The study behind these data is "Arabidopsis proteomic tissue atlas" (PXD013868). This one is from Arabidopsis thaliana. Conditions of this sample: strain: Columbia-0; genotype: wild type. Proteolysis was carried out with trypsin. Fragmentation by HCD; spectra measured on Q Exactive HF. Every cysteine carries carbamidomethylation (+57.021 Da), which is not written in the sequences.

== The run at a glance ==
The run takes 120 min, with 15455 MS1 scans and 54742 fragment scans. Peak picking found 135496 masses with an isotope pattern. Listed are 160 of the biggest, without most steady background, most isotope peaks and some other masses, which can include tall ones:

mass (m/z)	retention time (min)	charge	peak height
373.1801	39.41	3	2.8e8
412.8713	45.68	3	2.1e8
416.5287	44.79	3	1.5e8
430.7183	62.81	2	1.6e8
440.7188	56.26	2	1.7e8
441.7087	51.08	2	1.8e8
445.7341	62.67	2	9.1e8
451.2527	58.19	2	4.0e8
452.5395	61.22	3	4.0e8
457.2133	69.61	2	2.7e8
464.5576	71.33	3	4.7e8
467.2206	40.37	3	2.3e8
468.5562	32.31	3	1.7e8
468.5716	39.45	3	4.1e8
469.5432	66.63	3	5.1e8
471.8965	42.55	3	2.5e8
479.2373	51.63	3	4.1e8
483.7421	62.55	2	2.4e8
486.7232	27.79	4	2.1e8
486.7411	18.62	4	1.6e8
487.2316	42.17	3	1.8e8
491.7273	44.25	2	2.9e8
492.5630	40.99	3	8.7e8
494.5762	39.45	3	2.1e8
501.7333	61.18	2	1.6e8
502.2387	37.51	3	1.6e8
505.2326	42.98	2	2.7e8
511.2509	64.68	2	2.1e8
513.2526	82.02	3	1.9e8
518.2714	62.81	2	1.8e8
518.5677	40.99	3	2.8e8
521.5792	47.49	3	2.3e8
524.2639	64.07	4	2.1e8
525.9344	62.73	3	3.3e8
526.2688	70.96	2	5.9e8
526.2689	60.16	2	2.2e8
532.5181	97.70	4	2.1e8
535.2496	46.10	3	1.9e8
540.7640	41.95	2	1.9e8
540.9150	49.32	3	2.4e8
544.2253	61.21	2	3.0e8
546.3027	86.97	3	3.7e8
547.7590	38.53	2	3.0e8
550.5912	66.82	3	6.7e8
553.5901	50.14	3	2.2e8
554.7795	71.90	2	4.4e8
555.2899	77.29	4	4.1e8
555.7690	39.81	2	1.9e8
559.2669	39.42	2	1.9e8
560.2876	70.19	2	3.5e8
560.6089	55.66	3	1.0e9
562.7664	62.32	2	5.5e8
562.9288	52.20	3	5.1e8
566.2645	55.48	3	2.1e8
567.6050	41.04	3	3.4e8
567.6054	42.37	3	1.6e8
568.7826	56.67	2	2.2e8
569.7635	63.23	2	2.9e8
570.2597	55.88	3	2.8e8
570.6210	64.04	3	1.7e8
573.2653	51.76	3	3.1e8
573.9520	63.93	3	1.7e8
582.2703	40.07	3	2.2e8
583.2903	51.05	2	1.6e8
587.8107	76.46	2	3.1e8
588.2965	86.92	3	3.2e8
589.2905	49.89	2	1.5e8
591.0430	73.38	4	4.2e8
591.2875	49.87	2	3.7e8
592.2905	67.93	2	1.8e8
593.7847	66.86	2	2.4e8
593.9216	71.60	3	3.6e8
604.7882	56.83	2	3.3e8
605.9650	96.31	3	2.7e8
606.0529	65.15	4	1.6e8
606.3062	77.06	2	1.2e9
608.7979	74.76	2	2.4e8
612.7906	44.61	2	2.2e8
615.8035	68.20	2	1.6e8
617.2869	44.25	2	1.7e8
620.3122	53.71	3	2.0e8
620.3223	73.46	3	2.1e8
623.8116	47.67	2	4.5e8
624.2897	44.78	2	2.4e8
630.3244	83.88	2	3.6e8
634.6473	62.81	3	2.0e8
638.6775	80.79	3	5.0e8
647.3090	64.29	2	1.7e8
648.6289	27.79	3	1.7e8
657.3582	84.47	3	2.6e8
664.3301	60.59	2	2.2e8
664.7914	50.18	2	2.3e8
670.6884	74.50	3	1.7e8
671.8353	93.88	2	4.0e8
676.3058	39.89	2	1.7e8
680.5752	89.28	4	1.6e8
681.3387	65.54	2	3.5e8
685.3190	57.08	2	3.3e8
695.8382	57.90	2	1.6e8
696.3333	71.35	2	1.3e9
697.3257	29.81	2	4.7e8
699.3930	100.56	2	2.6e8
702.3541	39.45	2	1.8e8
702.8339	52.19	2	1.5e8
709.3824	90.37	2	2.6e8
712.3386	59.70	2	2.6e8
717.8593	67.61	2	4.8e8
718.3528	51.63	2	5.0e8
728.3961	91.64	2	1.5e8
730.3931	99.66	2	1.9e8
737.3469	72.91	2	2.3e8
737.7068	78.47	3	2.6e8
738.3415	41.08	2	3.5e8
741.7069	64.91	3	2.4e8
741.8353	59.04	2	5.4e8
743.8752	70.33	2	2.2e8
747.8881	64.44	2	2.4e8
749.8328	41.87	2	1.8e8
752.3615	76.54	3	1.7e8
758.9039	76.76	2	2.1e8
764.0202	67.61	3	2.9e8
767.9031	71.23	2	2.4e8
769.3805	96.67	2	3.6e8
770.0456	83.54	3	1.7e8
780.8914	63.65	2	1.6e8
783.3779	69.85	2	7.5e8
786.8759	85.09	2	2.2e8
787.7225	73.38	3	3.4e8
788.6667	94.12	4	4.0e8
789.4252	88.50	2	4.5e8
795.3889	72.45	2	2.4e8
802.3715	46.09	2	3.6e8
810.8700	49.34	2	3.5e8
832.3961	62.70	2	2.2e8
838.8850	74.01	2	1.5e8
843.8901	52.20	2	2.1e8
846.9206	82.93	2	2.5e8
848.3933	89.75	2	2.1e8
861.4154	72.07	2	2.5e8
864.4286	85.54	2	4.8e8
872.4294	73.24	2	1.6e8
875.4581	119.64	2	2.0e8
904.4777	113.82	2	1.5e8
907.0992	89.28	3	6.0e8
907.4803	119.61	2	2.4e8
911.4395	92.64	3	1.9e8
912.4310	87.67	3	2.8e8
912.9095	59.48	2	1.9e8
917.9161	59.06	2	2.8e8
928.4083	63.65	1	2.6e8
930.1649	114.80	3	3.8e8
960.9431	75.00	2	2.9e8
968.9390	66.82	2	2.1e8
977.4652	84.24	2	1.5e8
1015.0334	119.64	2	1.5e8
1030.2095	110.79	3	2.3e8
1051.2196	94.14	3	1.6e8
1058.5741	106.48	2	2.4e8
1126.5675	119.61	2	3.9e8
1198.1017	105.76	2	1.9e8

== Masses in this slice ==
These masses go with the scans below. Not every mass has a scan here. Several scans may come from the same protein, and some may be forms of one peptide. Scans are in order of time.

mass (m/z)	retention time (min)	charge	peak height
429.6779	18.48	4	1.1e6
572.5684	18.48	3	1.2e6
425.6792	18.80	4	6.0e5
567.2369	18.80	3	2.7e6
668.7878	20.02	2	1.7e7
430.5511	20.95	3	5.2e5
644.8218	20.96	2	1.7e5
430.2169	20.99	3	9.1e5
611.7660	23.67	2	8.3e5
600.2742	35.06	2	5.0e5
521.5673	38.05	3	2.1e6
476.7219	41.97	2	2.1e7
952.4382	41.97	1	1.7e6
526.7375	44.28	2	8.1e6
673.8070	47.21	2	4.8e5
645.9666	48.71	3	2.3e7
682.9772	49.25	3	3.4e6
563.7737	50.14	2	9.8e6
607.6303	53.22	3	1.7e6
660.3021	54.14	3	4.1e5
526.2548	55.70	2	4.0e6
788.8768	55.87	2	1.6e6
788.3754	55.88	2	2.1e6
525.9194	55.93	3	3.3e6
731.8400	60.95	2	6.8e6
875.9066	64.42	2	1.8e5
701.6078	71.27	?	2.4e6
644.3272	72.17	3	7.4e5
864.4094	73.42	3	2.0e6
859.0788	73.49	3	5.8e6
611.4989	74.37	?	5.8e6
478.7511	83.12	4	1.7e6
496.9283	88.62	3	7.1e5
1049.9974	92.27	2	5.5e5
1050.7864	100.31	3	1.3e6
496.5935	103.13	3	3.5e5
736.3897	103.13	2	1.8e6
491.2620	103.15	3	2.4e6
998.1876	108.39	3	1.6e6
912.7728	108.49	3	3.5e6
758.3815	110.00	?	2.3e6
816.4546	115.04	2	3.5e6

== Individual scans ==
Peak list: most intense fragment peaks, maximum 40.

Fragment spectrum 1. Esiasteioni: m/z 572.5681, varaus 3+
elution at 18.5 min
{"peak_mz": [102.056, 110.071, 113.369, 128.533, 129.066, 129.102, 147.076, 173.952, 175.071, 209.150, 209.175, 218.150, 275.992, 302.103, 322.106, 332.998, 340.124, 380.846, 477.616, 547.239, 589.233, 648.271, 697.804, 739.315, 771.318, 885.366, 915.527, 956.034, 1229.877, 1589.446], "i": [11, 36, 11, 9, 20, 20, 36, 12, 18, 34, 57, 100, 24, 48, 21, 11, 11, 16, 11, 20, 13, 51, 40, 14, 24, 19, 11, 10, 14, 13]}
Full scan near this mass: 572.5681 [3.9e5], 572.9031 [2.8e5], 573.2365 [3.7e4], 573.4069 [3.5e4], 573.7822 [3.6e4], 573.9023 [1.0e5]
Identified fragments: 218.15 -> y2 +AK, 771.32 -> y7, 885.37 -> y8 +N, 547.24 -> y10(2+) +HA, 648.27 -> y12(2+) +SD, 697.80 -> y13(2+) +V, 175.07 -> b2 +SS, 322.11 -> b3 +M(ox), 129.10 -> y1-H2O, 147.08 -> a2, 340.12 -> int. SDH, 102.06 -> immonium E, 110.07 -> immonium H
Leading candidate: SSM(ox)VSDHANEDHGDAK, 90%
From: hypothetical protein (At3g04470, A0A384KM82)

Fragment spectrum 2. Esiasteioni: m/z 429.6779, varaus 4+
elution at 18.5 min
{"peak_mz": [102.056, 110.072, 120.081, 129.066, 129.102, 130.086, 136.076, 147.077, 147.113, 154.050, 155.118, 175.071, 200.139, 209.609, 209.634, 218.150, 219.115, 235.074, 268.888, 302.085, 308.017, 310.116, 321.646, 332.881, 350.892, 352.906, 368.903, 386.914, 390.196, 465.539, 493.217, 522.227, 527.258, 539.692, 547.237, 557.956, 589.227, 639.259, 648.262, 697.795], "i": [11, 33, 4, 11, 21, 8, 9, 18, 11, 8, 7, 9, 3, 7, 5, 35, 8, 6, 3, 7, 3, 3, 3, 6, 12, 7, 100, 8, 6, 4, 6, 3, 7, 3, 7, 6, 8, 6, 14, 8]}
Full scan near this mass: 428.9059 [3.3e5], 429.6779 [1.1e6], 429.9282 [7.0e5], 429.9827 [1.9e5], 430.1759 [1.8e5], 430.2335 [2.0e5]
Same neutral mass as scan 1, in a different charge state and at about the same time. The peaks in common include scan 1's b2, y2, y10(2+), y12(2+) and y13(2+).
Identified fragments: 147.11 -> y1 +K, 218.15 -> y2 +A, 390.20 -> y4 +GD, 527.26 -> y5 +H, 321.65 -> y6(2+) +D, 547.24 -> y10(2+), 648.26 -> y12(2+) +SD, 697.80 -> y13(2+) +V, 465.54 -> y13(3+), 175.07 -> b2 +SS, 129.10 -> y1-H2O, 130.09 -> y1-NH3, 200.14 -> y2-H2O, 639.26 -> y12-H2O(2+), 147.08 -> a2, 310.12 -> int. DHG, 102.06 -> immonium E, 110.07 -> immonium H
Leading candidate: SSM(ox)VSDHANEDHGDAK, 99%
From: hypothetical protein (At3g04470, A0A384KM82)

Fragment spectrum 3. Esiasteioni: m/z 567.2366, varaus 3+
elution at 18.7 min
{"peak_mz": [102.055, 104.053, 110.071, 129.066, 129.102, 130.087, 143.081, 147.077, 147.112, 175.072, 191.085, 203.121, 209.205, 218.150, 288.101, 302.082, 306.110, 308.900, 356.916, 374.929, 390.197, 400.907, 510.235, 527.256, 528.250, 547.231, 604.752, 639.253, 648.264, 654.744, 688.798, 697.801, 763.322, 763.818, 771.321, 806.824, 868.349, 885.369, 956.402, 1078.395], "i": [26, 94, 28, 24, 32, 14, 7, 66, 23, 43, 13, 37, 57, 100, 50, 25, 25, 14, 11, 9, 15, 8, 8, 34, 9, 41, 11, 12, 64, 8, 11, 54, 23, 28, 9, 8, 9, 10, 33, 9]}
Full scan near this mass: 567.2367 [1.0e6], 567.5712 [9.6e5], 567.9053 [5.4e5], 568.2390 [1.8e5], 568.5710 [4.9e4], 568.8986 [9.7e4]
Relative to scan 1, the neutral mass is about 15.99 Da lighter. Shared peaks include scan 1's b2, y2, y7, y8, y10(2+), y12(2+) and y13(2+). Shifted by that mass: scan 1's b3 to 306.11.
Identified fragments: 147.11 -> y1 +K, 218.15 -> y2 +A, 390.20 -> y4 +GD, 527.26 -> y5 +H, 771.32 -> y7 +ED, 885.37 -> y8 +N, 956.40 -> y9 +A, 547.23 -> y10(2+) +H, 604.75 -> y11(2+) +D, 648.26 -> y12(2+) +S, 697.80 -> y13(2+) +V, 763.32 -> y14(2+) +M, 806.82 -> y15(2+) +S, 175.07 -> b2 +SS, 306.11 -> b3 +M, 129.10 -> y1-H2O, 130.09 -> y1-NH3, 510.24 -> y5-NH3, 868.35 -> y8-NH3, 639.25 -> y12-H2O(2+), 688.80 -> y13-H2O(2+), 288.10 -> b3-H2O, 147.08 -> a2, 102.06 -> immonium E, 104.05 -> immonium M, 110.07 -> immonium H, 763.82 -> y14(2+) isotope
Leading candidate: SSMVSDHANEDHGDAK, 99%
From: hypothetical protein (At3g04470, A0A384KM82)

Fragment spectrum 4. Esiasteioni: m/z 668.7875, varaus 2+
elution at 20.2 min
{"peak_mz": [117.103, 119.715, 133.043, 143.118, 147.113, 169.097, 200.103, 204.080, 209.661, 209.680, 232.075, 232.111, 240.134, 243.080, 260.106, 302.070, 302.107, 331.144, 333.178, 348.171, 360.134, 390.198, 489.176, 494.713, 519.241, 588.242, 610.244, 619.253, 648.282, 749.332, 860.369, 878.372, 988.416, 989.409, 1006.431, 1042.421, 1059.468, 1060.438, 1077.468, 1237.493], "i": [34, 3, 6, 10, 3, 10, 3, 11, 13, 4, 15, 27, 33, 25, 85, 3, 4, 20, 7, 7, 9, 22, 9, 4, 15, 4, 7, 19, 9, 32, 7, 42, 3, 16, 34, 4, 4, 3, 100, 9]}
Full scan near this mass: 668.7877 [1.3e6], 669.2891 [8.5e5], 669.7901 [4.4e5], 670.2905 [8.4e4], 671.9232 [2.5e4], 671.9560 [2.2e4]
Identified fragments: 147.11 -> y1 +K, 333.18 -> y3 +GE, 390.20 -> y4 +G, 519.24 -> y5 +E, 648.28 -> y6 +E, 749.33 -> y7 +T, 878.37 -> y8 +E, 1006.43 -> y9 +Q, 1077.47 -> y10 +A, 1237.49 -> y11 +C, 619.25 -> y11(2+), 260.11 -> b2 +VC, 331.14 -> b3 +A, 588.24 -> b5 +QE, 860.37 -> y8-H2O, 988.42 -> y9-H2O, 989.41 -> y9-NH3, 494.71 -> y9-H2O(2+), 1059.47 -> y10-H2O, 1060.44 -> y10-NH3, 610.24 -> y11-H2O(2+), 232.11 -> a2, 200.10 -> int. AQ, 204.08 -> int. CA-CO, 232.08 -> int. CA, 360.13 -> int. CAQ, 489.18 -> int. CAQE, 133.04 -> immonium C(cam)
Leading candidate: VCAQETEEGGEK, 99%
From: Uncharacterized protein At1g09290 (At1g09290, Q8H122)

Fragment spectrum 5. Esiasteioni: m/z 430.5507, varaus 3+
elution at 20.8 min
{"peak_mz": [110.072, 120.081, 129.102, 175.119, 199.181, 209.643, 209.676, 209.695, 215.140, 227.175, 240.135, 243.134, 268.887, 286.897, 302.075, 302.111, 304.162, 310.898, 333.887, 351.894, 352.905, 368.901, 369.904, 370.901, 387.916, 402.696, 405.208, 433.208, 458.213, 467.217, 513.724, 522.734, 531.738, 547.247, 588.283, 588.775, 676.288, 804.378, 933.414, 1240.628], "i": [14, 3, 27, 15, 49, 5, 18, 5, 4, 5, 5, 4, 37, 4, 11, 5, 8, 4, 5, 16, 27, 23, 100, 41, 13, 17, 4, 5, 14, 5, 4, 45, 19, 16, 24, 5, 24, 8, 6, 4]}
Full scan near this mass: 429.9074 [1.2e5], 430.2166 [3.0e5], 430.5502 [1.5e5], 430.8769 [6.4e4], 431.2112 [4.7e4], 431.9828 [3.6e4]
Identified fragments: 175.12 -> y1 +R, 304.16 -> y2 +E, 433.21 -> y3 +E, 547.25 -> y4 +N, 676.29 -> y5 +E, 804.38 -> y6 +K, 402.70 -> y6(2+), 467.22 -> y7(2+) +E, 531.74 -> y8(2+) +E, 588.28 -> y9(2+) +I, 227.18 -> b2 +II, 458.21 -> y7-H2O(2+), 522.73 -> y8-H2O(2+), 199.18 -> a2
Leading candidate: IIEEKENEER via the M+1 peak, 99%
From: MA3 DOMAIN-CONTAINING TRANSLATION REGULATORY FACTOR 2 (MRF2, O80548)

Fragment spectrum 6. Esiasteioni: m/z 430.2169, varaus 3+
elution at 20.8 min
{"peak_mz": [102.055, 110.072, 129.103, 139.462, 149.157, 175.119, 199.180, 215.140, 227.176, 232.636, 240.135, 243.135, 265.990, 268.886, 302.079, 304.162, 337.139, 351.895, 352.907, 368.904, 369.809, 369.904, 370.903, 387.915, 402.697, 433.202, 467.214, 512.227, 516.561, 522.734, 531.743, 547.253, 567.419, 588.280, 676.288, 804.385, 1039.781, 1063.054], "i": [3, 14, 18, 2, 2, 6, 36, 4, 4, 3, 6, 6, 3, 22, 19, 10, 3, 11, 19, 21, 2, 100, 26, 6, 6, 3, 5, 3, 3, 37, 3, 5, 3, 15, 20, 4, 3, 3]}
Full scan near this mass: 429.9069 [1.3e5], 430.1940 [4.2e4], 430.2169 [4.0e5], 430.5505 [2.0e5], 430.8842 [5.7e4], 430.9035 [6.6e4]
Identified fragments: 175.12 -> y1 +R, 304.16 -> y2 +E, 433.20 -> y3 +E, 547.25 -> y4 +N, 676.29 -> y5 +E, 804.39 -> y6 +K, 402.70 -> y6(2+), 467.21 -> y7(2+) +E, 531.74 -> y8(2+) +E, 588.28 -> y9(2+) +I, 227.18 -> b2 +II, 522.73 -> y8-H2O(2+), 199.18 -> a2, 102.06 -> immonium E
Leading candidate: IIEEKENEER, 99%
From: MA3 DOMAIN-CONTAINING TRANSLATION REGULATORY FACTOR 2 (MRF2, O80548)

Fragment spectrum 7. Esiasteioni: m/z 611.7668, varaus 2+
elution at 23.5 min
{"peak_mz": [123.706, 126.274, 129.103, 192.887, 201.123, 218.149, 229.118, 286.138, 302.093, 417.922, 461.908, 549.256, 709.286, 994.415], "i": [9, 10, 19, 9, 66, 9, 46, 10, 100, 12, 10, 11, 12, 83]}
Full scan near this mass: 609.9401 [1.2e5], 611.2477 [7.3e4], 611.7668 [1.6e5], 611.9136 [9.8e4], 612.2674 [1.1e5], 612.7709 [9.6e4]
Identified fragments: 218.15 -> y2 +AK, 549.26 -> y5 +DTD, 709.29 -> y6 +C, 994.42 -> y9 +GEV, 229.12 -> b2 +VE, 286.14 -> b3 +G, 129.10 -> y1-H2O, 201.12 -> a2
Leading candidate: VEGEVCDTDAK, 95%
From: F14O23.23 protein (At1g71850, Q9M9G1)

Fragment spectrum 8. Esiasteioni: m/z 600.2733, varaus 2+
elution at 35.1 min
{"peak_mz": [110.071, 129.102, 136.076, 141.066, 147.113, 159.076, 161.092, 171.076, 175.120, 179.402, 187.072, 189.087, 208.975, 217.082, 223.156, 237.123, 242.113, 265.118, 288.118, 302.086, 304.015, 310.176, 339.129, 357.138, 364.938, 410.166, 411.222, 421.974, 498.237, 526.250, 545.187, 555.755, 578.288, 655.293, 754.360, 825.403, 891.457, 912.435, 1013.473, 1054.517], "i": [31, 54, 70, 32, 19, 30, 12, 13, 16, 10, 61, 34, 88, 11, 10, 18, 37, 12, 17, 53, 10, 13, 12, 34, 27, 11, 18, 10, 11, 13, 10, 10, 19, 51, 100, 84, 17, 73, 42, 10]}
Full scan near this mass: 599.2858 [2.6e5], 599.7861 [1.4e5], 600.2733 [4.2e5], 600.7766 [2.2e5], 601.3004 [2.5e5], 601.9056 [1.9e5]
Identified fragments: 147.11 -> y1 +K, 310.18 -> y2 +Y, 411.22 -> y3 +T, 526.25 -> y4 +D, 655.29 -> y5 +E, 754.36 -> y6 +V, 825.40 -> y7 +A, 912.44 -> y8 +S, 1013.47 -> y9 +T, 187.07 -> b2 +AD, 288.12 -> b3 +T, 129.10 -> y1-H2O, 498.24 -> y9-H2O(2+), 555.76 -> y10-H2O(2+), 357.14 -> b4-H2O, 159.08 -> a2, 161.09 -> int. TS-CO, 171.08 -> int. TS-H2O, 189.09 -> int. TS, 217.08 -> int. DT, 237.12 -> int. TY-CO, 265.12 -> int. TY, 136.08 -> immonium Y
Leading candidate: ADTSAVEDTYK, 99%
From: F14O23.23 protein (At1g71850, Q9M9G1)

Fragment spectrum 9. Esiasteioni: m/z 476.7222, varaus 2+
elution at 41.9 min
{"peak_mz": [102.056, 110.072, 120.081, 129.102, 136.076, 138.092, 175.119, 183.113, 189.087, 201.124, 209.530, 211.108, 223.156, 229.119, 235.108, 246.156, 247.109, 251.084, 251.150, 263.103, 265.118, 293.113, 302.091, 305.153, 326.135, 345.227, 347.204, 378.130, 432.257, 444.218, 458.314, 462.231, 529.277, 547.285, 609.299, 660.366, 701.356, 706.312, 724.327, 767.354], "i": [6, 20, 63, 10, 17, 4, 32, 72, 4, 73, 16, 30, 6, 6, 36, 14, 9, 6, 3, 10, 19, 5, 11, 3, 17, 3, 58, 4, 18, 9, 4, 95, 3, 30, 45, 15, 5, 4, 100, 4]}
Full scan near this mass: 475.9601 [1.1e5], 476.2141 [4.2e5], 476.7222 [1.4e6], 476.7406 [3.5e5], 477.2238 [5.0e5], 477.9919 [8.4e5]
Identified fragments: 175.12 -> y1 +R, 246.16 -> y2 +A, 347.20 -> y3 +T, 462.23 -> y4 +D, 609.30 -> y5 +F, 305.15 -> y5(2+), 724.33 -> y6 +D, 229.12 -> b2 +EV, 444.22 -> y4-H2O, 706.31 -> y6-H2O, 211.11 -> b2-H2O, 326.14 -> b3-H2O, 102.06 -> a1, 201.12 -> a2, 235.11 -> int. DF-CO, 263.10 -> int. DF, 378.13 -> int. DFD, 120.08 -> immonium F
Leading candidate: EVDFDTAR, 99%
From: Probable mediator of RNA polymerase II transcription subunit 26c (MED26C, F4KFC7)

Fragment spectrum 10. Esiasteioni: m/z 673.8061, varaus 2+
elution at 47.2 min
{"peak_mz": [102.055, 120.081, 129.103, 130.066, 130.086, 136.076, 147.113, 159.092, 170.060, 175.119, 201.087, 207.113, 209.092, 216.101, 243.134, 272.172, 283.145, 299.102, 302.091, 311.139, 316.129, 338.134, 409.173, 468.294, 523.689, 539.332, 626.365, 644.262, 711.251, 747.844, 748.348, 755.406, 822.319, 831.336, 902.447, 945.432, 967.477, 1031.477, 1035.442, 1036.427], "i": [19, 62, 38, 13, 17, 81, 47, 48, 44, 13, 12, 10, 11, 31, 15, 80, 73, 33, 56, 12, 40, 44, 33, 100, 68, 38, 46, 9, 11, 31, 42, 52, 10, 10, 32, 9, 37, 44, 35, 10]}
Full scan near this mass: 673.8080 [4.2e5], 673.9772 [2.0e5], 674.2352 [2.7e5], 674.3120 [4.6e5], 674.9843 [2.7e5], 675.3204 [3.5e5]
Identified fragments: 175.12 -> y1 +R, 272.17 -> y2 +P, 468.29 -> y4 +PV, 539.33 -> y5 +A, 626.37 -> y6 +S, 755.41 -> y7 +E, 902.45 -> y8 +M(ox), 1031.48 -> y9 +E, 316.13 -> b2 +WE, 102.06 -> immonium E, 159.09 -> immonium W
Leading candidate: WEEM(ox)ESAPVPR, 99%
From: Kelch repeat-containing protein At3g27220 (At3g27220, Q9LK31)

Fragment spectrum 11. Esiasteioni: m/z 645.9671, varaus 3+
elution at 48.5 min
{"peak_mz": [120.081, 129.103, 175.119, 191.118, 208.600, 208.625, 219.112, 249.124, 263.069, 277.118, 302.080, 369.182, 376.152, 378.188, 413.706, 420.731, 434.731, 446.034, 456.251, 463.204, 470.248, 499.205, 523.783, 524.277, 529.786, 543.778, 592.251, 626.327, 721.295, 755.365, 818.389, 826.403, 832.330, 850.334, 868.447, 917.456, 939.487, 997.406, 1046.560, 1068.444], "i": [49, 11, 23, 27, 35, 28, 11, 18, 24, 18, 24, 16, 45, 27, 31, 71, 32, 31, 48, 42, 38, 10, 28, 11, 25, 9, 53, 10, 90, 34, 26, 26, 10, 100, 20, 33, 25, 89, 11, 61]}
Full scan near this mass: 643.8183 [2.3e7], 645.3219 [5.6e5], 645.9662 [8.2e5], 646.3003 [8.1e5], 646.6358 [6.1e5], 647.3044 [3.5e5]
Identified fragments: 175.12 -> y1 +R, 463.20 -> y3 +CQ, 592.25 -> y4 +E, 721.30 -> y5 +E, 850.33 -> y6 +E, 997.41 -> y7 +F, 499.21 -> y7(2+), 1068.44 -> y8 +A, 626.33 -> b5, 755.37 -> b6 +E, 378.19 -> b6(2+), 868.45 -> b7 +I, 434.73 -> b7(2+), 939.49 -> b8 +A, 470.25 -> b8(2+), 543.78 -> b9(2+) +F, 832.33 -> y6-H2O, 369.18 -> b6-H2O(2+), 191.12 -> int. AF-CO, 219.11 -> int. AF, 249.12 -> int. FE-CO, 277.12 -> int. FE, 120.08 -> immonium F
Leading candidate: DRKPEEIAFEEECQR, 99%
From: Signal recognition particle subunit SRP68 (At5g61970, A0A654GEA1)

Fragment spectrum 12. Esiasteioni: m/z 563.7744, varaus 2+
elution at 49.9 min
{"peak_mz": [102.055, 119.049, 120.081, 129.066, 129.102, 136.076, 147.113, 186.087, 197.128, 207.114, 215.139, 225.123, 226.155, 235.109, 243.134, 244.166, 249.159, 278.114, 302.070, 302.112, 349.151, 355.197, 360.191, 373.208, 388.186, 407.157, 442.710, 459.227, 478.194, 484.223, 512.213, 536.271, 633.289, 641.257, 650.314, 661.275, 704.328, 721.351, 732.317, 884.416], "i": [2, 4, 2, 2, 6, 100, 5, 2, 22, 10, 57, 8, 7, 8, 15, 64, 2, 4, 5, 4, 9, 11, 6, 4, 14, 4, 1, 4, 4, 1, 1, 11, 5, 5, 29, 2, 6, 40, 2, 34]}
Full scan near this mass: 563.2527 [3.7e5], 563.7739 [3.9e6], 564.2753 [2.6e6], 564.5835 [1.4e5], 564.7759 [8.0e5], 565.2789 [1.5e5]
Identified fragments: 147.11 -> y1 +K, 244.17 -> y2 +P, 373.21 -> y3 +E, 536.27 -> y4 +Y, 650.31 -> y5 +N, 721.35 -> y6 +A, 884.42 -> y7 +Y, 442.71 -> y7(2+), 243.13 -> b2 +EL, 129.10 -> y1-H2O, 226.16 -> y2-H2O, 355.20 -> y3-H2O, 633.29 -> y5-NH3, 704.33 -> y6-NH3, 225.12 -> b2-H2O, 388.19 -> b3-H2O, 459.23 -> b4-H2O, 102.06 -> a1, 215.14 -> a2, 186.09 -> int. AN, 207.11 -> int. YA-CO, 235.11 -> int. YA, 278.11 -> int. NY, 349.15 -> int. YAN, 407.16 -> int. NYE, 478.19 -> int. ANYE, 512.21 -> int. YANY, 136.08 -> immonium Y
Leading candidate: ELYANYEPK, 99%
From: REF/SRPP-like protein At3g05500 (At3g05500, Q9MA63)

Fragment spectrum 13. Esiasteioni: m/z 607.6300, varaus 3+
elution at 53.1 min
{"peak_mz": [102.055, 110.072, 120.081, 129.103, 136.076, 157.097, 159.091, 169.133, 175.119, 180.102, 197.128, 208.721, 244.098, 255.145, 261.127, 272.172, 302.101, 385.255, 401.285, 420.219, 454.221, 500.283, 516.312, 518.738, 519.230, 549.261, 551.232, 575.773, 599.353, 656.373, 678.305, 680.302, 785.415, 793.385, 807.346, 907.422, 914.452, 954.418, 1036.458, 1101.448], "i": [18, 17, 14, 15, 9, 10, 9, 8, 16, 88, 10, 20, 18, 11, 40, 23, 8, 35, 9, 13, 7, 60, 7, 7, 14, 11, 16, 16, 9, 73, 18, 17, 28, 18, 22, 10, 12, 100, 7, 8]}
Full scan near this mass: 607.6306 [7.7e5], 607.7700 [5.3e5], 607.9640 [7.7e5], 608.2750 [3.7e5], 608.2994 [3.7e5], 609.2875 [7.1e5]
Identified fragments: 175.12 -> y1 +R, 272.17 -> y2 +P, 385.26 -> y3 +L, 500.28 -> y4 +D, 599.35 -> y5 +V, 656.37 -> y6 +G, 785.42 -> y7 +E, 914.45 -> y8 +E, 680.30 -> b6, 793.39 -> b7 +L, 907.42 -> b8 +N, 454.22 -> b8(2+), 1036.46 -> b9 +E, 518.74 -> b9(2+), 255.15 -> y2-NH3, 157.10 -> a2, 102.06 -> immonium E, 110.07 -> immonium H
Leading candidate: SPTHQQ(deam)LNEEGVDLPR, 55%; SPTHQ(deam)QLNEEGVDLPR, 40%
The fragments leave the site open.
From: hypothetical protein (AT9943_LOCUS9940, A0A7G2EF54)

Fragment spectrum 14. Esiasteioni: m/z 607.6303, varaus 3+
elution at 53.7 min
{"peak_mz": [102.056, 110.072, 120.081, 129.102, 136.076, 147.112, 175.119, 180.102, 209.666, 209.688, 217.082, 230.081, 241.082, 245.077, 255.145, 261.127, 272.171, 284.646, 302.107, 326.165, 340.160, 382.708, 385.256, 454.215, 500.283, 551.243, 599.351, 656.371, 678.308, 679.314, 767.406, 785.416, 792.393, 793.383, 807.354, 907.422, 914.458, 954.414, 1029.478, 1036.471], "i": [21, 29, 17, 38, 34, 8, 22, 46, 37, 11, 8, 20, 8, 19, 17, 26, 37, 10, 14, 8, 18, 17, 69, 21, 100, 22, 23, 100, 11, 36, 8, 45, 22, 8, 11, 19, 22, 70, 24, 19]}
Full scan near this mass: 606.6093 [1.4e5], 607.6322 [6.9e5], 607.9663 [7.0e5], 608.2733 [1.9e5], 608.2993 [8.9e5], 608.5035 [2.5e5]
Identified fragments: 175.12 -> y1 +R, 272.17 -> y2 +P, 385.26 -> y3 +L, 500.28 -> y4 +D, 599.35 -> y5 +V, 656.37 -> y6 +G, 785.42 -> y7 +E, 914.46 -> y8 +E, 1029.48 -> y9 +N(deam), 679.31 -> b6, 340.16 -> b6(2+), 792.39 -> b7 +L, 907.42 -> b8 +N(deam), 454.22 -> b8(2+), 1036.47 -> b9 +E, 255.15 -> y2-NH3, 767.41 -> y7-H2O, 217.08 -> int. N(deam)E-CO, 245.08 -> int. N(deam)E, 102.06 -> immonium E, 110.07 -> immonium H
Leading candidate: SPTHQQLN(deam)EEGVDLPR, 99%
From: hypothetical protein (AT9943_LOCUS9940, A0A7G2EF54)

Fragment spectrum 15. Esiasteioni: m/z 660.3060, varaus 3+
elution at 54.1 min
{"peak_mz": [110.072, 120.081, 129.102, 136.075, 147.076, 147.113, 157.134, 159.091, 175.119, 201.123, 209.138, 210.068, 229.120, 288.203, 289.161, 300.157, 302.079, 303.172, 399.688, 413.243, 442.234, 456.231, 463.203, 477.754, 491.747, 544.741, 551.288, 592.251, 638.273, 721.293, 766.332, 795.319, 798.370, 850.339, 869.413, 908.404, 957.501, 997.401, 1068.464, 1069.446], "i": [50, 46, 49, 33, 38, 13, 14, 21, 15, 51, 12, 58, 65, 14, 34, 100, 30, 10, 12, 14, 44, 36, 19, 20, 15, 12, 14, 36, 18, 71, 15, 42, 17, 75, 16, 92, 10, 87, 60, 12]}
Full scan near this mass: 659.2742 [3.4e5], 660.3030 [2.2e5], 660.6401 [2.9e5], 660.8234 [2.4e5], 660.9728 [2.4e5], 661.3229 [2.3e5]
Identified fragments: 175.12 -> y1 +R, 303.17 -> y2 +Q, 463.20 -> y3 +C, 592.25 -> y4 +E, 721.29 -> y5 +E, 850.34 -> y6 +E, 997.40 -> y7 +F, 798.37 -> b6, 399.69 -> b6(2+), 456.23 -> b7(2+) +I, 491.75 -> b8(2+) +A, 120.08 -> immonium F
Leading candidate: (carb)-DRKPEEIAFEEECQR, 40%; none of these, 60%
From: Signal recognition particle subunit SRP68 (At5g61970, A0A654GEA1), if the peptide is right

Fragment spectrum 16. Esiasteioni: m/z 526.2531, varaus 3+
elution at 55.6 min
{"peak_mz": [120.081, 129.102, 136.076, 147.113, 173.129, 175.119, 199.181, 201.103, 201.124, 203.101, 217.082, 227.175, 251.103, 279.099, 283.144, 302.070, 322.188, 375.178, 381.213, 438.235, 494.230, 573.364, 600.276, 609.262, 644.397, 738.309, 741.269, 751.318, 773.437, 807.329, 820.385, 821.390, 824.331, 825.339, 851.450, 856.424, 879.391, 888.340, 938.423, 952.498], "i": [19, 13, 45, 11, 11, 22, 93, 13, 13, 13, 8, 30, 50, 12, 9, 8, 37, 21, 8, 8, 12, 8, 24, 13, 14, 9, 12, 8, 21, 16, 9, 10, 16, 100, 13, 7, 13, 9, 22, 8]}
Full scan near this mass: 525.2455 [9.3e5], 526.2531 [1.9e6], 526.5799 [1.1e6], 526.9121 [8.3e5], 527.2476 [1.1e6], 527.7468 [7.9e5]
Identified fragments: 147.11 -> y1 +K, 856.42 -> y7, 494.23 -> b4, 821.39 -> b7 +PET, 129.10 -> y1-H2O, 120.08 -> immonium F
Leading candidate: IHENPETGFQEFK via the M+1 peak, 55%; none of these, 45%
From: hypothetical protein (AT9943_LOCUS9940, A0A7G2EF54), if the peptide is right

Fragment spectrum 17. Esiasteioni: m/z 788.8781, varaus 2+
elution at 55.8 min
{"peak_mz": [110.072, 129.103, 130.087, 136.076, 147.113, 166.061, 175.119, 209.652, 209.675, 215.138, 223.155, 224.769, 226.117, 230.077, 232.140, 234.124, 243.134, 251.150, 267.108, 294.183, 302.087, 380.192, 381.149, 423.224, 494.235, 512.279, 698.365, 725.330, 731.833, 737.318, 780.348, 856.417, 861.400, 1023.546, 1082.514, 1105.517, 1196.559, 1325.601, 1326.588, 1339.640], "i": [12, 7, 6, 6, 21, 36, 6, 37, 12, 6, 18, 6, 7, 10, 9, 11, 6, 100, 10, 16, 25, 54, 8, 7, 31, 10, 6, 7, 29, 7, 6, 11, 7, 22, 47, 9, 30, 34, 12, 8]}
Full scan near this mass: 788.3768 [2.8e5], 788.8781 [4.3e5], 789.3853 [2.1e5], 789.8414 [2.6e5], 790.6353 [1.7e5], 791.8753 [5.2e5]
Identified fragments: 147.11 -> y1 +K, 294.18 -> y2 +F, 423.22 -> y3 +E, 856.42 -> y7, 1082.51 -> y9 +PE, 1196.56 -> y10 +N, 1325.60 -> y11 +E, 731.83 -> y12(2+) +H, 251.15 -> b2 +IH, 380.19 -> b3 +E, 494.24 -> b4 +N, 129.10 -> y1-H2O, 130.09 -> y1-NH3, 223.16 -> a2, 267.11 -> int. HE, 381.15 -> int. HEN, 110.07 -> immonium H
Leading candidate: IHENPETGFQEFK via the M+1 peak, 99%
From: hypothetical protein (AT9943_LOCUS9940, A0A7G2EF54)

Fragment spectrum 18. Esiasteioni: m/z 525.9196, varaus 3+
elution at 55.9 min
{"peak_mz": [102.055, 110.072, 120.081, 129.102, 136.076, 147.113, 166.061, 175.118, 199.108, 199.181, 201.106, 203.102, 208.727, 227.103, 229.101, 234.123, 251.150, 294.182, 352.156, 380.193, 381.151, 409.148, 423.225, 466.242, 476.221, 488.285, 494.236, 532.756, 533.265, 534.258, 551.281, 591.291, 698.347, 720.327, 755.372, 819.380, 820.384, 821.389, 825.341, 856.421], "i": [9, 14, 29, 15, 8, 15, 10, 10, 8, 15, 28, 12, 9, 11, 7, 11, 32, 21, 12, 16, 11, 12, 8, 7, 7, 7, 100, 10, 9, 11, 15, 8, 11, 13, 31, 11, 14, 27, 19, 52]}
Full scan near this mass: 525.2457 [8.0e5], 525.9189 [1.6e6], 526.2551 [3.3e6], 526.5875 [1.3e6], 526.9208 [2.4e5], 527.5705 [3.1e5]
Identified fragments: 147.11 -> y1 +K, 294.18 -> y2 +F, 423.23 -> y3 +E, 551.28 -> y4 +Q, 698.35 -> y5 +F, 755.37 -> y6 +G, 856.42 -> y7 +T, 251.15 -> b2 +IH, 380.19 -> b3 +E, 494.24 -> b4 +N, 591.29 -> b5 +P, 720.33 -> b6 +E, 129.10 -> y1-H2O, 534.26 -> y4-NH3, 532.76 -> y9-H2O(2+), 476.22 -> b4-H2O, 352.16 -> b6-NH3(2+), 466.24 -> a4, 199.11 -> int. PE-CO, 227.10 -> int. PE, 381.15 -> int. HEN, 102.06 -> immonium E, 110.07 -> immonium H, 120.08 -> immonium F
Leading candidate: IHENPETGFQEFK, 99%
From: hypothetical protein (AT9943_LOCUS9940, A0A7G2EF54)

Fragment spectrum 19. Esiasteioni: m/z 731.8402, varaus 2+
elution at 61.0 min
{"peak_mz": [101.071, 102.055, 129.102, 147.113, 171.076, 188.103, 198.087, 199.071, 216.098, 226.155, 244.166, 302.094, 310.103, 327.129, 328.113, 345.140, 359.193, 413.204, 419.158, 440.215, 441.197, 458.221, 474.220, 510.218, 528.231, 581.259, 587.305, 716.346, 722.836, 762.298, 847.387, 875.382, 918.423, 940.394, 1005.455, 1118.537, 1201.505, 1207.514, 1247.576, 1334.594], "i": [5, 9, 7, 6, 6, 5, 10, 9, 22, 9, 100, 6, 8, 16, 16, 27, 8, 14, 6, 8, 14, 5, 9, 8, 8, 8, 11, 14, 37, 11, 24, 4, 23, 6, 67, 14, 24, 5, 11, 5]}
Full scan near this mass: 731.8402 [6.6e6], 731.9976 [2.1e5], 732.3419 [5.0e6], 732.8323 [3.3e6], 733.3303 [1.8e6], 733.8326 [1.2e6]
Identified fragments: 147.11 -> y1 +K, 244.17 -> y2 +P, 359.19 -> y3 +D, 474.22 -> y4 +D, 587.31 -> y5 +I, 716.35 -> y6 +E, 847.39 -> y7 +M, 918.42 -> y8 +A, 1005.46 -> y9 +S, 1118.54 -> y10 +I, 1247.58 -> y11 +E, 216.10 -> b2 +QS, 345.14 -> b3 +E, 458.22 -> b4 +I, 129.10 -> y1-H2O, 226.16 -> y2-H2O, 198.09 -> b2-H2O, 199.07 -> b2-NH3, 327.13 -> b3-H2O, 328.11 -> b3-NH3, 440.22 -> b4-H2O, 441.20 -> b4-NH3, 528.23 -> b5-NH3, 1201.51 -> b11-H2O, 101.07 -> a1, 188.10 -> a2, 722.84 -> prec-H2O(2+), 419.16 -> int. SAME, 102.06 -> immonium E
Leading candidate: QSEISAMEIDDPK, 99%
From: Signal recognition particle subunit SRP68 (At5g61970, A0A654GEA1)

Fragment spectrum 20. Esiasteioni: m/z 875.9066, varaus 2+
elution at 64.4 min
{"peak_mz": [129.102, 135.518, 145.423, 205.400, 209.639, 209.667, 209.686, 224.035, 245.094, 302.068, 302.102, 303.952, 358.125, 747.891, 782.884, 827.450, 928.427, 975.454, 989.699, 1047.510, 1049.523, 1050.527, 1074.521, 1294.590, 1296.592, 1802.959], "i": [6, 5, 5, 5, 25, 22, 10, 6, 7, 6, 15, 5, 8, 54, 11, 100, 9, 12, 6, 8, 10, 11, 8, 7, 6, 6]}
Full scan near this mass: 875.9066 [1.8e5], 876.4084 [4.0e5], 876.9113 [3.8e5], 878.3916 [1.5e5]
Identified fragments: nothing assigned
Leading candidate: unidentified

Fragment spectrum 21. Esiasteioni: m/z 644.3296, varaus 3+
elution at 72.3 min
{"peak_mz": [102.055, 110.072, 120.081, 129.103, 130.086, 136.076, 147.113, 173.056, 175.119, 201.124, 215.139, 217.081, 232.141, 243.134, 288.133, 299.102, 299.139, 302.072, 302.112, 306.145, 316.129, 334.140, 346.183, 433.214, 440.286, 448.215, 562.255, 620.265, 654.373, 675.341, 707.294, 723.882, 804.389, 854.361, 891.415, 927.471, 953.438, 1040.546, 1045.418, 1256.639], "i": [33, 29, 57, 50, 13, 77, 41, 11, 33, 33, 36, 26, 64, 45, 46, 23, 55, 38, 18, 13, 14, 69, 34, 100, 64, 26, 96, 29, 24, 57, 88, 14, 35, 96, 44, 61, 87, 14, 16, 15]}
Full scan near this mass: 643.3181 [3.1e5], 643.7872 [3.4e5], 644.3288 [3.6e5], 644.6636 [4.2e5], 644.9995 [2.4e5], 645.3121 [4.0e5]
Identified fragments: 175.12 -> y1 +R, 346.18 -> y3 +GN, 433.21 -> y4 +S, 562.26 -> y5 +E, 675.34 -> y6 +L, 804.39 -> y7 +E, 891.42 -> y8 +S, 927.47 -> b8, 1040.55 -> b9 +I, 1256.64 -> b11 +SE, 440.29 -> int. VLLN, 102.06 -> immonium E
Leading candidate: KVLLNEDDISELESGNR, 99%
From: Transcription regulator/ zinc ion binding protein (F1P2.160, Q9SN77)

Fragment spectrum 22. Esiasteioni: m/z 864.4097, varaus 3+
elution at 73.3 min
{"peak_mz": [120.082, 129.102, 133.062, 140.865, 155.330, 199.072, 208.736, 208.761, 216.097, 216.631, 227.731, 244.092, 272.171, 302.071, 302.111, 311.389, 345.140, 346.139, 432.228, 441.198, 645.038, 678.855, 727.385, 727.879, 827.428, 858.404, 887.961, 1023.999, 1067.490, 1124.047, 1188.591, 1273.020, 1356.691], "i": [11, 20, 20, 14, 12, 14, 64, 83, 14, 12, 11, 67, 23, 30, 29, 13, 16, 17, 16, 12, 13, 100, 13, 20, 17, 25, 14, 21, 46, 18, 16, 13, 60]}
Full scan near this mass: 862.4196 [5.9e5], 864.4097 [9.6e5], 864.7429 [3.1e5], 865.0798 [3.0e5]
Identified fragments: 272.17 -> y2 +PR, 1356.69 -> y12, 678.86 -> y12(2+), 1024.00 -> y18(2+), 1067.49 -> y19(2+) +S, 1124.05 -> y20(2+) +I, 216.10 -> b2 +QS, 345.14 -> b3 +E, 199.07 -> b2-NH3, 441.20 -> b4-NH3, 858.40 -> prec-H2O(3+)
Leading candidate: QSEISAM(ox)EIDDPKSESSDQILPR, 90%
From: Signal recognition particle subunit SRP68 (At5g61970, A0A654GEA1)

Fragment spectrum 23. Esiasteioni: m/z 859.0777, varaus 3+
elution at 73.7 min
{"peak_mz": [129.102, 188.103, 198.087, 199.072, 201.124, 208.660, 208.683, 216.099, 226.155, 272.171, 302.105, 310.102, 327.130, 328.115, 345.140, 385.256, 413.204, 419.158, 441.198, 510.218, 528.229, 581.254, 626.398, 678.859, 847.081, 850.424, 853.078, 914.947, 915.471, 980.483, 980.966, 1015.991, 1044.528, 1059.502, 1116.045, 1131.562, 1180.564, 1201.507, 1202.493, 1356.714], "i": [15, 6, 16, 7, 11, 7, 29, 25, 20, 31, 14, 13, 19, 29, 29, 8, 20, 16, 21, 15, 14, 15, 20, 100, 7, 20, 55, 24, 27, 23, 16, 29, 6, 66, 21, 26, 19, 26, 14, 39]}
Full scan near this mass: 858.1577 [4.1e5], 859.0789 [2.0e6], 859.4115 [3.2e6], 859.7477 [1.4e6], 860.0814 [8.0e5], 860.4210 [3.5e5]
Relative to scan 22, the neutral mass is about 16.00 Da lighter. Shared peaks include scan 22's b2, b3, y2, y12 and y12(2+). Shifted by that mass, divided by the ion's charge: scan 22's y18(2+) to 1015.99, y19(2+) to 1059.50, y20(2+) to 1116.05.
Identified fragments: 272.17 -> y2 +PR, 385.26 -> y3 +L, 626.40 -> y5 +QI, 1044.53 -> y9, 1131.56 -> y10 +S, 1356.71 -> y12 +PK, 678.86 -> y12(2+), 850.42 -> y15(2+) +IDD, 914.95 -> y16(2+) +E, 1015.99 -> y18(2+) +AM, 1059.50 -> y19(2+) +S, 1116.05 -> y20(2+) +I, 1180.56 -> y21(2+) +E, 216.10 -> b2 +QS, 345.14 -> b3 +E, 198.09 -> b2-H2O, 199.07 -> b2-NH3, 327.13 -> b3-H2O, 328.12 -> b3-NH3, 441.20 -> b4-NH3, 528.23 -> b5-NH3, 1201.51 -> b11-H2O, 1202.49 -> b11-NH3, 188.10 -> a2, 853.08 -> prec-H2O(3+), 201.12 -> int. IS, 226.16 -> int. PK, 419.16 -> int. SAME
Leading candidate: QSEISAMEIDDPKSESSDQILPR, 99%
From: Signal recognition particle subunit SRP68 (At5g61970, A0A654GEA1)

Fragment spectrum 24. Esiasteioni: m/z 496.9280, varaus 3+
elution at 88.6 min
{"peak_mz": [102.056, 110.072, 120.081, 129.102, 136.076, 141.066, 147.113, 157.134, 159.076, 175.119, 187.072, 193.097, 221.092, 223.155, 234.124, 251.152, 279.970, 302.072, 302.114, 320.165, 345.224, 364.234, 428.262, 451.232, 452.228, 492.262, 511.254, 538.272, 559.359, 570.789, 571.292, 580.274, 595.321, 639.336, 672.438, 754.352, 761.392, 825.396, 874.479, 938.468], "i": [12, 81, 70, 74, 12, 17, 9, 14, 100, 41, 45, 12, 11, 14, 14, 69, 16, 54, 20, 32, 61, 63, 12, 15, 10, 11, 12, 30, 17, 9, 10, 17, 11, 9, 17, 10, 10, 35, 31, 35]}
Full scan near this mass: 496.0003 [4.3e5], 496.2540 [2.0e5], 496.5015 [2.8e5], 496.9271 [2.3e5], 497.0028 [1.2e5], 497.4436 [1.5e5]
Identified fragments: 175.12 -> y1 +R, 345.22 -> y3 +GL, 492.26 -> y4 +M(ox), 639.34 -> y5 +F, 320.17 -> y5(2+), 825.40 -> y7 +GE, 938.47 -> y8 +L, 538.27 -> y9(2+) +H, 187.07 -> b2 +DA, 428.26 -> y4-CH4SO, 761.39 -> y7-CH4SO, 874.48 -> y8-CH4SO, 159.08 -> a2, 223.16 -> int. LH-CO, 251.15 -> int. LH, 364.23 -> int. ILH, 102.06 -> immonium E, 110.07 -> immonium H, 120.08 -> immonium F
Leading candidate: DAILHLGEFM(ox)GLR via the M+1 peak, 99%
From: F14O23.23 protein (At1g71850, Q9M9G1)

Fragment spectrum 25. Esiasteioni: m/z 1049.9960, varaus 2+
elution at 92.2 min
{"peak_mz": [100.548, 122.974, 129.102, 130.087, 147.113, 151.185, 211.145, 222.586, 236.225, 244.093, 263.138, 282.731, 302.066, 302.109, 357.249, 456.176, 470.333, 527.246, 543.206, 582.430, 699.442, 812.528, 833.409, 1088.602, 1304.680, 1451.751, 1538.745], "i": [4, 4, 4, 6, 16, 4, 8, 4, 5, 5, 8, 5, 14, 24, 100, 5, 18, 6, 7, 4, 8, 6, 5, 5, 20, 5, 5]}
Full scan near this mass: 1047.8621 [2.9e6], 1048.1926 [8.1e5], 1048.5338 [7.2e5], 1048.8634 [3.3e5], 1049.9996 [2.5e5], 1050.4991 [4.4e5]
Identified fragments: 147.11 -> y1 +K, 357.25 -> y3 +PI, 470.33 -> y4 +I, 699.44 -> y6 +TQ, 812.53 -> y7 +I, 1088.60 -> y9 +EM(ox), 1304.68 -> y11 +SE, 1451.75 -> y12 +F, 129.10 -> y1-H2O, 130.09 -> y1-NH3, 456.18 -> b4-H2O, 543.21 -> b5-H2O, 211.15 -> int. IP, 244.09 -> int. EN
Leading candidate: ETENSSFSEEM(ox)ITQIPIK, 90%
From: NADPH-dependent diflavin oxidoreductase 1 (ATR3, Q6NPS8)

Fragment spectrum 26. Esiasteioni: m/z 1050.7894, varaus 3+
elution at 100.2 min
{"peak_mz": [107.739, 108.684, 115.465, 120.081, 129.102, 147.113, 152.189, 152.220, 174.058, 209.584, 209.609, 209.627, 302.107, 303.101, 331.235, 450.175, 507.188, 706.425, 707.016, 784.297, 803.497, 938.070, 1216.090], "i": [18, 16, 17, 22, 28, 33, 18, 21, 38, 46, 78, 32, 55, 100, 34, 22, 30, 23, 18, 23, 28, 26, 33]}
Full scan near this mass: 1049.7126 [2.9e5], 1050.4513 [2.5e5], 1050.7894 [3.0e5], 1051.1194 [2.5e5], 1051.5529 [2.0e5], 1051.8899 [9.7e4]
Identified fragments: nothing assigned
Leading candidate: unassigned

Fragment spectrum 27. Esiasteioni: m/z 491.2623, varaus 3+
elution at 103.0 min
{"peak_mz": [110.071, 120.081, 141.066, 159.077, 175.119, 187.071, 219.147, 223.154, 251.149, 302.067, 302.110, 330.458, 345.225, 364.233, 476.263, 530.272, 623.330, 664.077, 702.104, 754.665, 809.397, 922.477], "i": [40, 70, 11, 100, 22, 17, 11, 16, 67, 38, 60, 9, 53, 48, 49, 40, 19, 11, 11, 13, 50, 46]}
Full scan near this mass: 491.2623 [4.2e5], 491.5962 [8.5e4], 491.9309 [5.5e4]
Identified fragments: 175.12 -> y1 +R, 345.23 -> y3 +GL, 476.26 -> y4 +M, 623.33 -> y5 +F, 809.40 -> y7 +GE, 922.48 -> y8 +L, 530.27 -> y9(2+) +H, 187.07 -> b2 +DA, 159.08 -> a2, 223.15 -> int. LH-CO, 251.15 -> int. LH, 364.23 -> int. ILH, 110.07 -> immonium H, 120.08 -> immonium F
Leading candidate: DAILHLGEFMGLR, 99%
From: F14O23.23 protein (At1g71850, Q9M9G1)

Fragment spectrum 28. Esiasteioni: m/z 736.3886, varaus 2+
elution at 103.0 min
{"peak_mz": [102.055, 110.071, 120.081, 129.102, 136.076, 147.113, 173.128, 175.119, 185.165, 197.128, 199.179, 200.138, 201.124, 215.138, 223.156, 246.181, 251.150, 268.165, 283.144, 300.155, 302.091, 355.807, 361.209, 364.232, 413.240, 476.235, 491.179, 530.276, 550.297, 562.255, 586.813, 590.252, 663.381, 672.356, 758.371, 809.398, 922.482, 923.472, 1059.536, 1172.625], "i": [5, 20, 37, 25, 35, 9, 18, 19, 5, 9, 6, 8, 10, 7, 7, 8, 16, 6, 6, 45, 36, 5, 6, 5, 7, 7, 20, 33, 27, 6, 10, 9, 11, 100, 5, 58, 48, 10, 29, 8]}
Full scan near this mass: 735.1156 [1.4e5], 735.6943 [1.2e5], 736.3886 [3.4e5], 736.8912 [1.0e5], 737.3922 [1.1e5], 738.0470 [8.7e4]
Same neutral mass as scan 27, at another charge and at about the same time. Shared peaks include scan 27's y1, y7, y8 and y9(2+).
Identified fragments: 175.12 -> y1 +R, 809.40 -> y7, 922.48 -> y8 +L, 1059.54 -> y9 +H, 530.28 -> y9(2+), 1172.63 -> y10 +L, 586.81 -> y10(2+), 300.16 -> b3 +DAI, 413.24 -> b4 +L, 550.30 -> b5 +H, 663.38 -> b6 +L, 223.16 -> int. LH-CO, 251.15 -> int. LH, 364.23 -> int. ILH, 102.06 -> immonium E, 110.07 -> immonium H, 120.08 -> immonium F
Leading candidate: DAILHLGEFMGLR, 90%
From: F14O23.23 protein (At1g71850, Q9M9G1)

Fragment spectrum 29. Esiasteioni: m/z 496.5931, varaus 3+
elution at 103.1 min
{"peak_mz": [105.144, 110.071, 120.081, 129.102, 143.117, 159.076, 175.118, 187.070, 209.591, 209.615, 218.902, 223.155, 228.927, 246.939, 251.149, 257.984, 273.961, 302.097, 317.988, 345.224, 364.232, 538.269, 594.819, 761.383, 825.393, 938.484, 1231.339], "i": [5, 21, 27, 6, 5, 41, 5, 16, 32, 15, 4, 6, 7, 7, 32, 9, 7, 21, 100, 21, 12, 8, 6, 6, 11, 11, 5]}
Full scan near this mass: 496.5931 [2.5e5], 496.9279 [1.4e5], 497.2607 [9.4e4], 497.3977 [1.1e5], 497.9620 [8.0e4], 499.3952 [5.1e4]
Compared with scan 27, the neutral mass is about 15.99 Da heavier. Recurring here: scan 27's b2, y1 and y3. Shifted by that mass, divided by the ion's charge: scan 27's y7 to 825.39, y8 to 938.48, y9(2+) to 538.27.
Identified fragments: 175.12 -> y1 +R, 345.22 -> y3 +GL, 825.39 -> y7, 938.48 -> y8 +L, 538.27 -> y9(2+) +H, 594.82 -> y10(2+) +L, 187.07 -> b2 +DA, 159.08 -> a2, 364.23 -> int. ILH, 110.07 -> immonium H, 120.08 -> immonium F
Leading candidate: DAILHLGEFM(ox)GLR, 99%
From: F14O23.23 protein (At1g71850, Q9M9G1)

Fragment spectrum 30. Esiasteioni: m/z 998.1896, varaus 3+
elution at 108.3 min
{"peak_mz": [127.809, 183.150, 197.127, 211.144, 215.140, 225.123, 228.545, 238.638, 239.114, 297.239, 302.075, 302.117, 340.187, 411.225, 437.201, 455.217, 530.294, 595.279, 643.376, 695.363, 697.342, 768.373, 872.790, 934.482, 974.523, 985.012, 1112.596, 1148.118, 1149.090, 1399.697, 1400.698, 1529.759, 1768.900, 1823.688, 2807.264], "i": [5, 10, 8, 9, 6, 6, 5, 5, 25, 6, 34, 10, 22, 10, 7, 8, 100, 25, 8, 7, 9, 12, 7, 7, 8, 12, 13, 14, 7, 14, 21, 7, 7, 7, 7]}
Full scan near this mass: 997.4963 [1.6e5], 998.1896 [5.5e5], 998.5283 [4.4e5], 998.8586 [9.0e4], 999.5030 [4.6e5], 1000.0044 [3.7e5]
Identified fragments: 530.29 -> y5, 643.38 -> y6 +I, 1768.90 -> y17, 934.48 -> y18(2+) +V, 985.01 -> y19(2+) +T, 1112.60 -> y22(2+) +GVV, 1148.12 -> y23(2+) +A, 455.22 -> b4, 697.34 -> b6 +LE, 768.37 -> b7 +A, 225.12 -> b2-H2O, 437.20 -> b4-H2O, 215.14 -> a2, 183.15 -> int. PL-CO, 211.14 -> int. PL, 340.19 -> int. PLE, 411.23 -> int. PLEA
Leading candidate: ELDPLEAGVVTVGYIEGGHAQNVIPQSAK via the M+1 peak, 90%
From: hypothetical protein (AT9943_LOCUS9940, A0A7G2EF54)

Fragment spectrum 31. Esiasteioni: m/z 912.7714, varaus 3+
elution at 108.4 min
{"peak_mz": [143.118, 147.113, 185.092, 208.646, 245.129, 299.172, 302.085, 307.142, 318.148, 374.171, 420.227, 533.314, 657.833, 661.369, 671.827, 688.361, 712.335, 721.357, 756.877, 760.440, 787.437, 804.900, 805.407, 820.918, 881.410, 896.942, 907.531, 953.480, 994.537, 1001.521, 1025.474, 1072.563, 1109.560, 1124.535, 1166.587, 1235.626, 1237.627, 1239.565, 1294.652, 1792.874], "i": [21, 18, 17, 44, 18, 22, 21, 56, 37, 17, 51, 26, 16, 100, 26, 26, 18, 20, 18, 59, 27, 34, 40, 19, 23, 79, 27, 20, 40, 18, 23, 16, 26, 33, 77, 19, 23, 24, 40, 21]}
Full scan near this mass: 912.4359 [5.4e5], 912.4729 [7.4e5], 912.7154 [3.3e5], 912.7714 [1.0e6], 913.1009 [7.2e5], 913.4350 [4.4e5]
Identified fragments: 147.11 -> y1 +K, 307.14 -> y2 +C, 420.23 -> y3 +L, 533.31 -> y4 +L, 661.37 -> y6 +GA, 760.44 -> y7 +V, 994.54 -> y9 +SF, 1109.56 -> y10 +D, 1166.59 -> y11 +G, 1237.63 -> y12 +A, 1294.65 -> y13 +G, 1025.47 -> b10, 1124.54 -> b11 +V, 1239.57 -> b12 +D, 712.34 -> b14-H2O(2+), 245.13 -> int. PF
Leading candidate: GSVDPFHVDAVDTTGAGDSFVGALLCK via the M+1 peak, 99%
From: Probable fructokinase-4 (At3g59480, Q9M1B9)

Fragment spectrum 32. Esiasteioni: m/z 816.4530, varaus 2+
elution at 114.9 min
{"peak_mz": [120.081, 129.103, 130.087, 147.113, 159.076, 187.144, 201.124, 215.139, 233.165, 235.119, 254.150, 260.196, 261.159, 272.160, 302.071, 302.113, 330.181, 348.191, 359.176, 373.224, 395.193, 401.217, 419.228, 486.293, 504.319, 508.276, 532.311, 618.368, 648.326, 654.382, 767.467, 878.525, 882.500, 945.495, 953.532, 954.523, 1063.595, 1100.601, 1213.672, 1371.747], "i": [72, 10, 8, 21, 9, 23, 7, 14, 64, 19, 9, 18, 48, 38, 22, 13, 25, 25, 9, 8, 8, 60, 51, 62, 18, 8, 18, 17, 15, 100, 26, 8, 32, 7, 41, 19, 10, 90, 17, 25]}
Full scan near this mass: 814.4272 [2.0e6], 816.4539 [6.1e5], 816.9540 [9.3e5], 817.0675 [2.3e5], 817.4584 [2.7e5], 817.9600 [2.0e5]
Identified fragments: 147.11 -> y1 +K, 260.20 -> y2 +L, 486.29 -> y4 +PE, 654.38 -> y6 +PA, 767.47 -> y7 +I, 882.50 -> y8 +D, 953.53 -> y9 +A, 1100.60 -> y10 +F, 1213.67 -> y11 +I, 1371.75 -> y13 +SA, 261.16 -> b2 +FL, 348.19 -> b3 +S, 419.23 -> b4 +A, 532.31 -> b5 +I, 129.10 -> y1-H2O, 130.09 -> y1-NH3, 330.18 -> b3-H2O, 401.22 -> b4-H2O, 233.17 -> a2, 159.08 -> int. SA, 201.12 -> int. LS, 254.15 -> int. LSA-H2O, 272.16 -> int. LSA, 395.19 -> int. PAPE, 508.28 -> int. PAPEL, 120.08 -> immonium F
Leading candidate: FLSAIFADIPAPELK, 99%
From: Kelch repeat-containing protein At3g27220 (At3g27220, Q9LK31)
Apparently also in the isolation window: HPWNIMTTSADEGQFLNMLIK (3+), giving 235.12 -> b2, 504.32 -> y4, 618.37 -> y5, 648.33 -> b5, 1063.60 -> y9

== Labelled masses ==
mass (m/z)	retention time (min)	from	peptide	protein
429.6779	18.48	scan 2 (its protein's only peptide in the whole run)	SSM(ox)VSDHANEDHGDAK	hypothetical protein (A0A384KM82) (rests on one peptide)
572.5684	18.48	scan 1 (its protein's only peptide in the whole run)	SSM(ox)VSDHANEDHGDAK	hypothetical protein (A0A384KM82) (rests on one peptide)
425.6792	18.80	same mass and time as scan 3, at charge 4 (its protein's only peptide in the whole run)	SSMVSDHANEDHGDAK	hypothetical protein (A0A384KM82) (rests on one peptide)
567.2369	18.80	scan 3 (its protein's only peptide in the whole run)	SSMVSDHANEDHGDAK	hypothetical protein (A0A384KM82) (rests on one peptide)
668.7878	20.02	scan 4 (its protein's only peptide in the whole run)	VCAQETEEGGEK	Uncharacterized protein At1g09290 (Q8H122) (rests on one peptide)
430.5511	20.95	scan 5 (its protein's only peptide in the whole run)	IIEEKENEER via the M+1 peak	MRF2 (rests on one peptide)
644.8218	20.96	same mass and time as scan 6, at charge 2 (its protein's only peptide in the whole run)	IIEEKENEER	MRF2 (rests on one peptide)
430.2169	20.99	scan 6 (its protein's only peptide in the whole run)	IIEEKENEER	MRF2 (rests on one peptide)
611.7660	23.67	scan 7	VEGEVCDTDAK	F14O23.23 protein (Q9M9G1)
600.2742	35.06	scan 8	ADTSAVEDTYK	F14O23.23 protein (Q9M9G1)
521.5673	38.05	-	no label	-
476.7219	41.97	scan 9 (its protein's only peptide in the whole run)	EVDFDTAR	MED26C (rests on one peptide)
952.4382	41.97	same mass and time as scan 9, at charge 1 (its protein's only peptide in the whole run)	EVDFDTAR	MED26C (rests on one peptide)
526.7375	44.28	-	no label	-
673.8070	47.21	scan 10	WEEM(ox)ESAPVPR	At3g27220
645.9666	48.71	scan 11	DRKPEEIAFEEECQR	Signal recognition particle subunit SRP68 (A0A654GEA1)
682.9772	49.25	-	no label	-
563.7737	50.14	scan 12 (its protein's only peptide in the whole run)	ELYANYEPK	At3g05500 (rests on one peptide)
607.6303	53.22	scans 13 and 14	SPTHQQLN(deam)EEGVDLPR	hypothetical protein (A0A7G2EF54)
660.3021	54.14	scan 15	(carb)-DRKPEEIAFEEECQR (only a guess)	Signal recognition particle subunit SRP68 (A0A654GEA1), if the peptide is right
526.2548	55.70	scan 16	IHENPETGFQEFK via the M+1 peak (uncertain)	hypothetical protein (A0A7G2EF54), if the peptide is right
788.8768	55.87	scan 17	IHENPETGFQEFK via the M+1 peak	hypothetical protein (A0A7G2EF54)
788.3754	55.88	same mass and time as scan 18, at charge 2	IHENPETGFQEFK	hypothetical protein (A0A7G2EF54)
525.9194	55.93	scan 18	IHENPETGFQEFK	hypothetical protein (A0A7G2EF54)
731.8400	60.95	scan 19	QSEISAMEIDDPK	Signal recognition particle subunit SRP68 (A0A654GEA1)
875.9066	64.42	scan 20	no label	-
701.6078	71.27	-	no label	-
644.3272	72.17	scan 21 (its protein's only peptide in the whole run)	KVLLNEDDISELESGNR	F1P2.160 (rests on one peptide)
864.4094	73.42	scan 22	QSEISAM(ox)EIDDPKSESSDQILPR	Signal recognition particle subunit SRP68 (A0A654GEA1)
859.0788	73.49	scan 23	QSEISAMEIDDPKSESSDQILPR	Signal recognition particle subunit SRP68 (A0A654GEA1)
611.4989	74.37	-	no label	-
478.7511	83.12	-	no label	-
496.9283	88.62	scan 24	DAILHLGEFM(ox)GLR via the M+1 peak	F14O23.23 protein (Q9M9G1)
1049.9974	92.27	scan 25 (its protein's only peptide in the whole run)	ETENSSFSEEM(ox)ITQIPIK	ATR3 (rests on one peptide)
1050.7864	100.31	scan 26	no label	-
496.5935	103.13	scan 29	DAILHLGEFM(ox)GLR	F14O23.23 protein (Q9M9G1)
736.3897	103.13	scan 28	DAILHLGEFMGLR	F14O23.23 protein (Q9M9G1)
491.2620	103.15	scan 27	DAILHLGEFMGLR	F14O23.23 protein (Q9M9G1)
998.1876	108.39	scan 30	ELDPLEAGVVTVGYIEGGHAQNVIPQSAK via the M+1 peak	hypothetical protein (A0A7G2EF54)
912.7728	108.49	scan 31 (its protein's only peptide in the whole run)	GSVDPFHVDAVDTTGAGDSFVGALLCK via the M+1 peak	At3g59480 (rests on one peptide)
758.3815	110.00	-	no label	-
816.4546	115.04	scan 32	FLSAIFADIPAPELK	At3g27220

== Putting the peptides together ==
- Scans 7, 8, 24, 27, 28 and 29: 3 peptides of F14O23.23 protein (At1g71850, Q9M9G1). These scans cover residues 20-30, 294-306 and 381-391 of its 470 residues.
- Scans 10 and 32: 2 peptides of Kelch repeat-containing protein At3g27220 (At3g27220, Q9LK31). These scans cover residues 87-112 of its 426 residues.
- Scans 11, 19, 22 and 23: 3 peptides of Signal recognition particle subunit SRP68 (At5g61970, A0A654GEA1). These scans cover residues 5-27 and 413-427 of its 605 residues. Scan 15 may belong here too.
- Scans 13, 14, 17, 18 and 30: 3 peptides of hypothetical protein (AT9943_LOCUS9940, A0A7G2EF54). These scans cover residues 59-71, 218-246 and 822-837 of its 910 residues. Scan 16 may belong here too.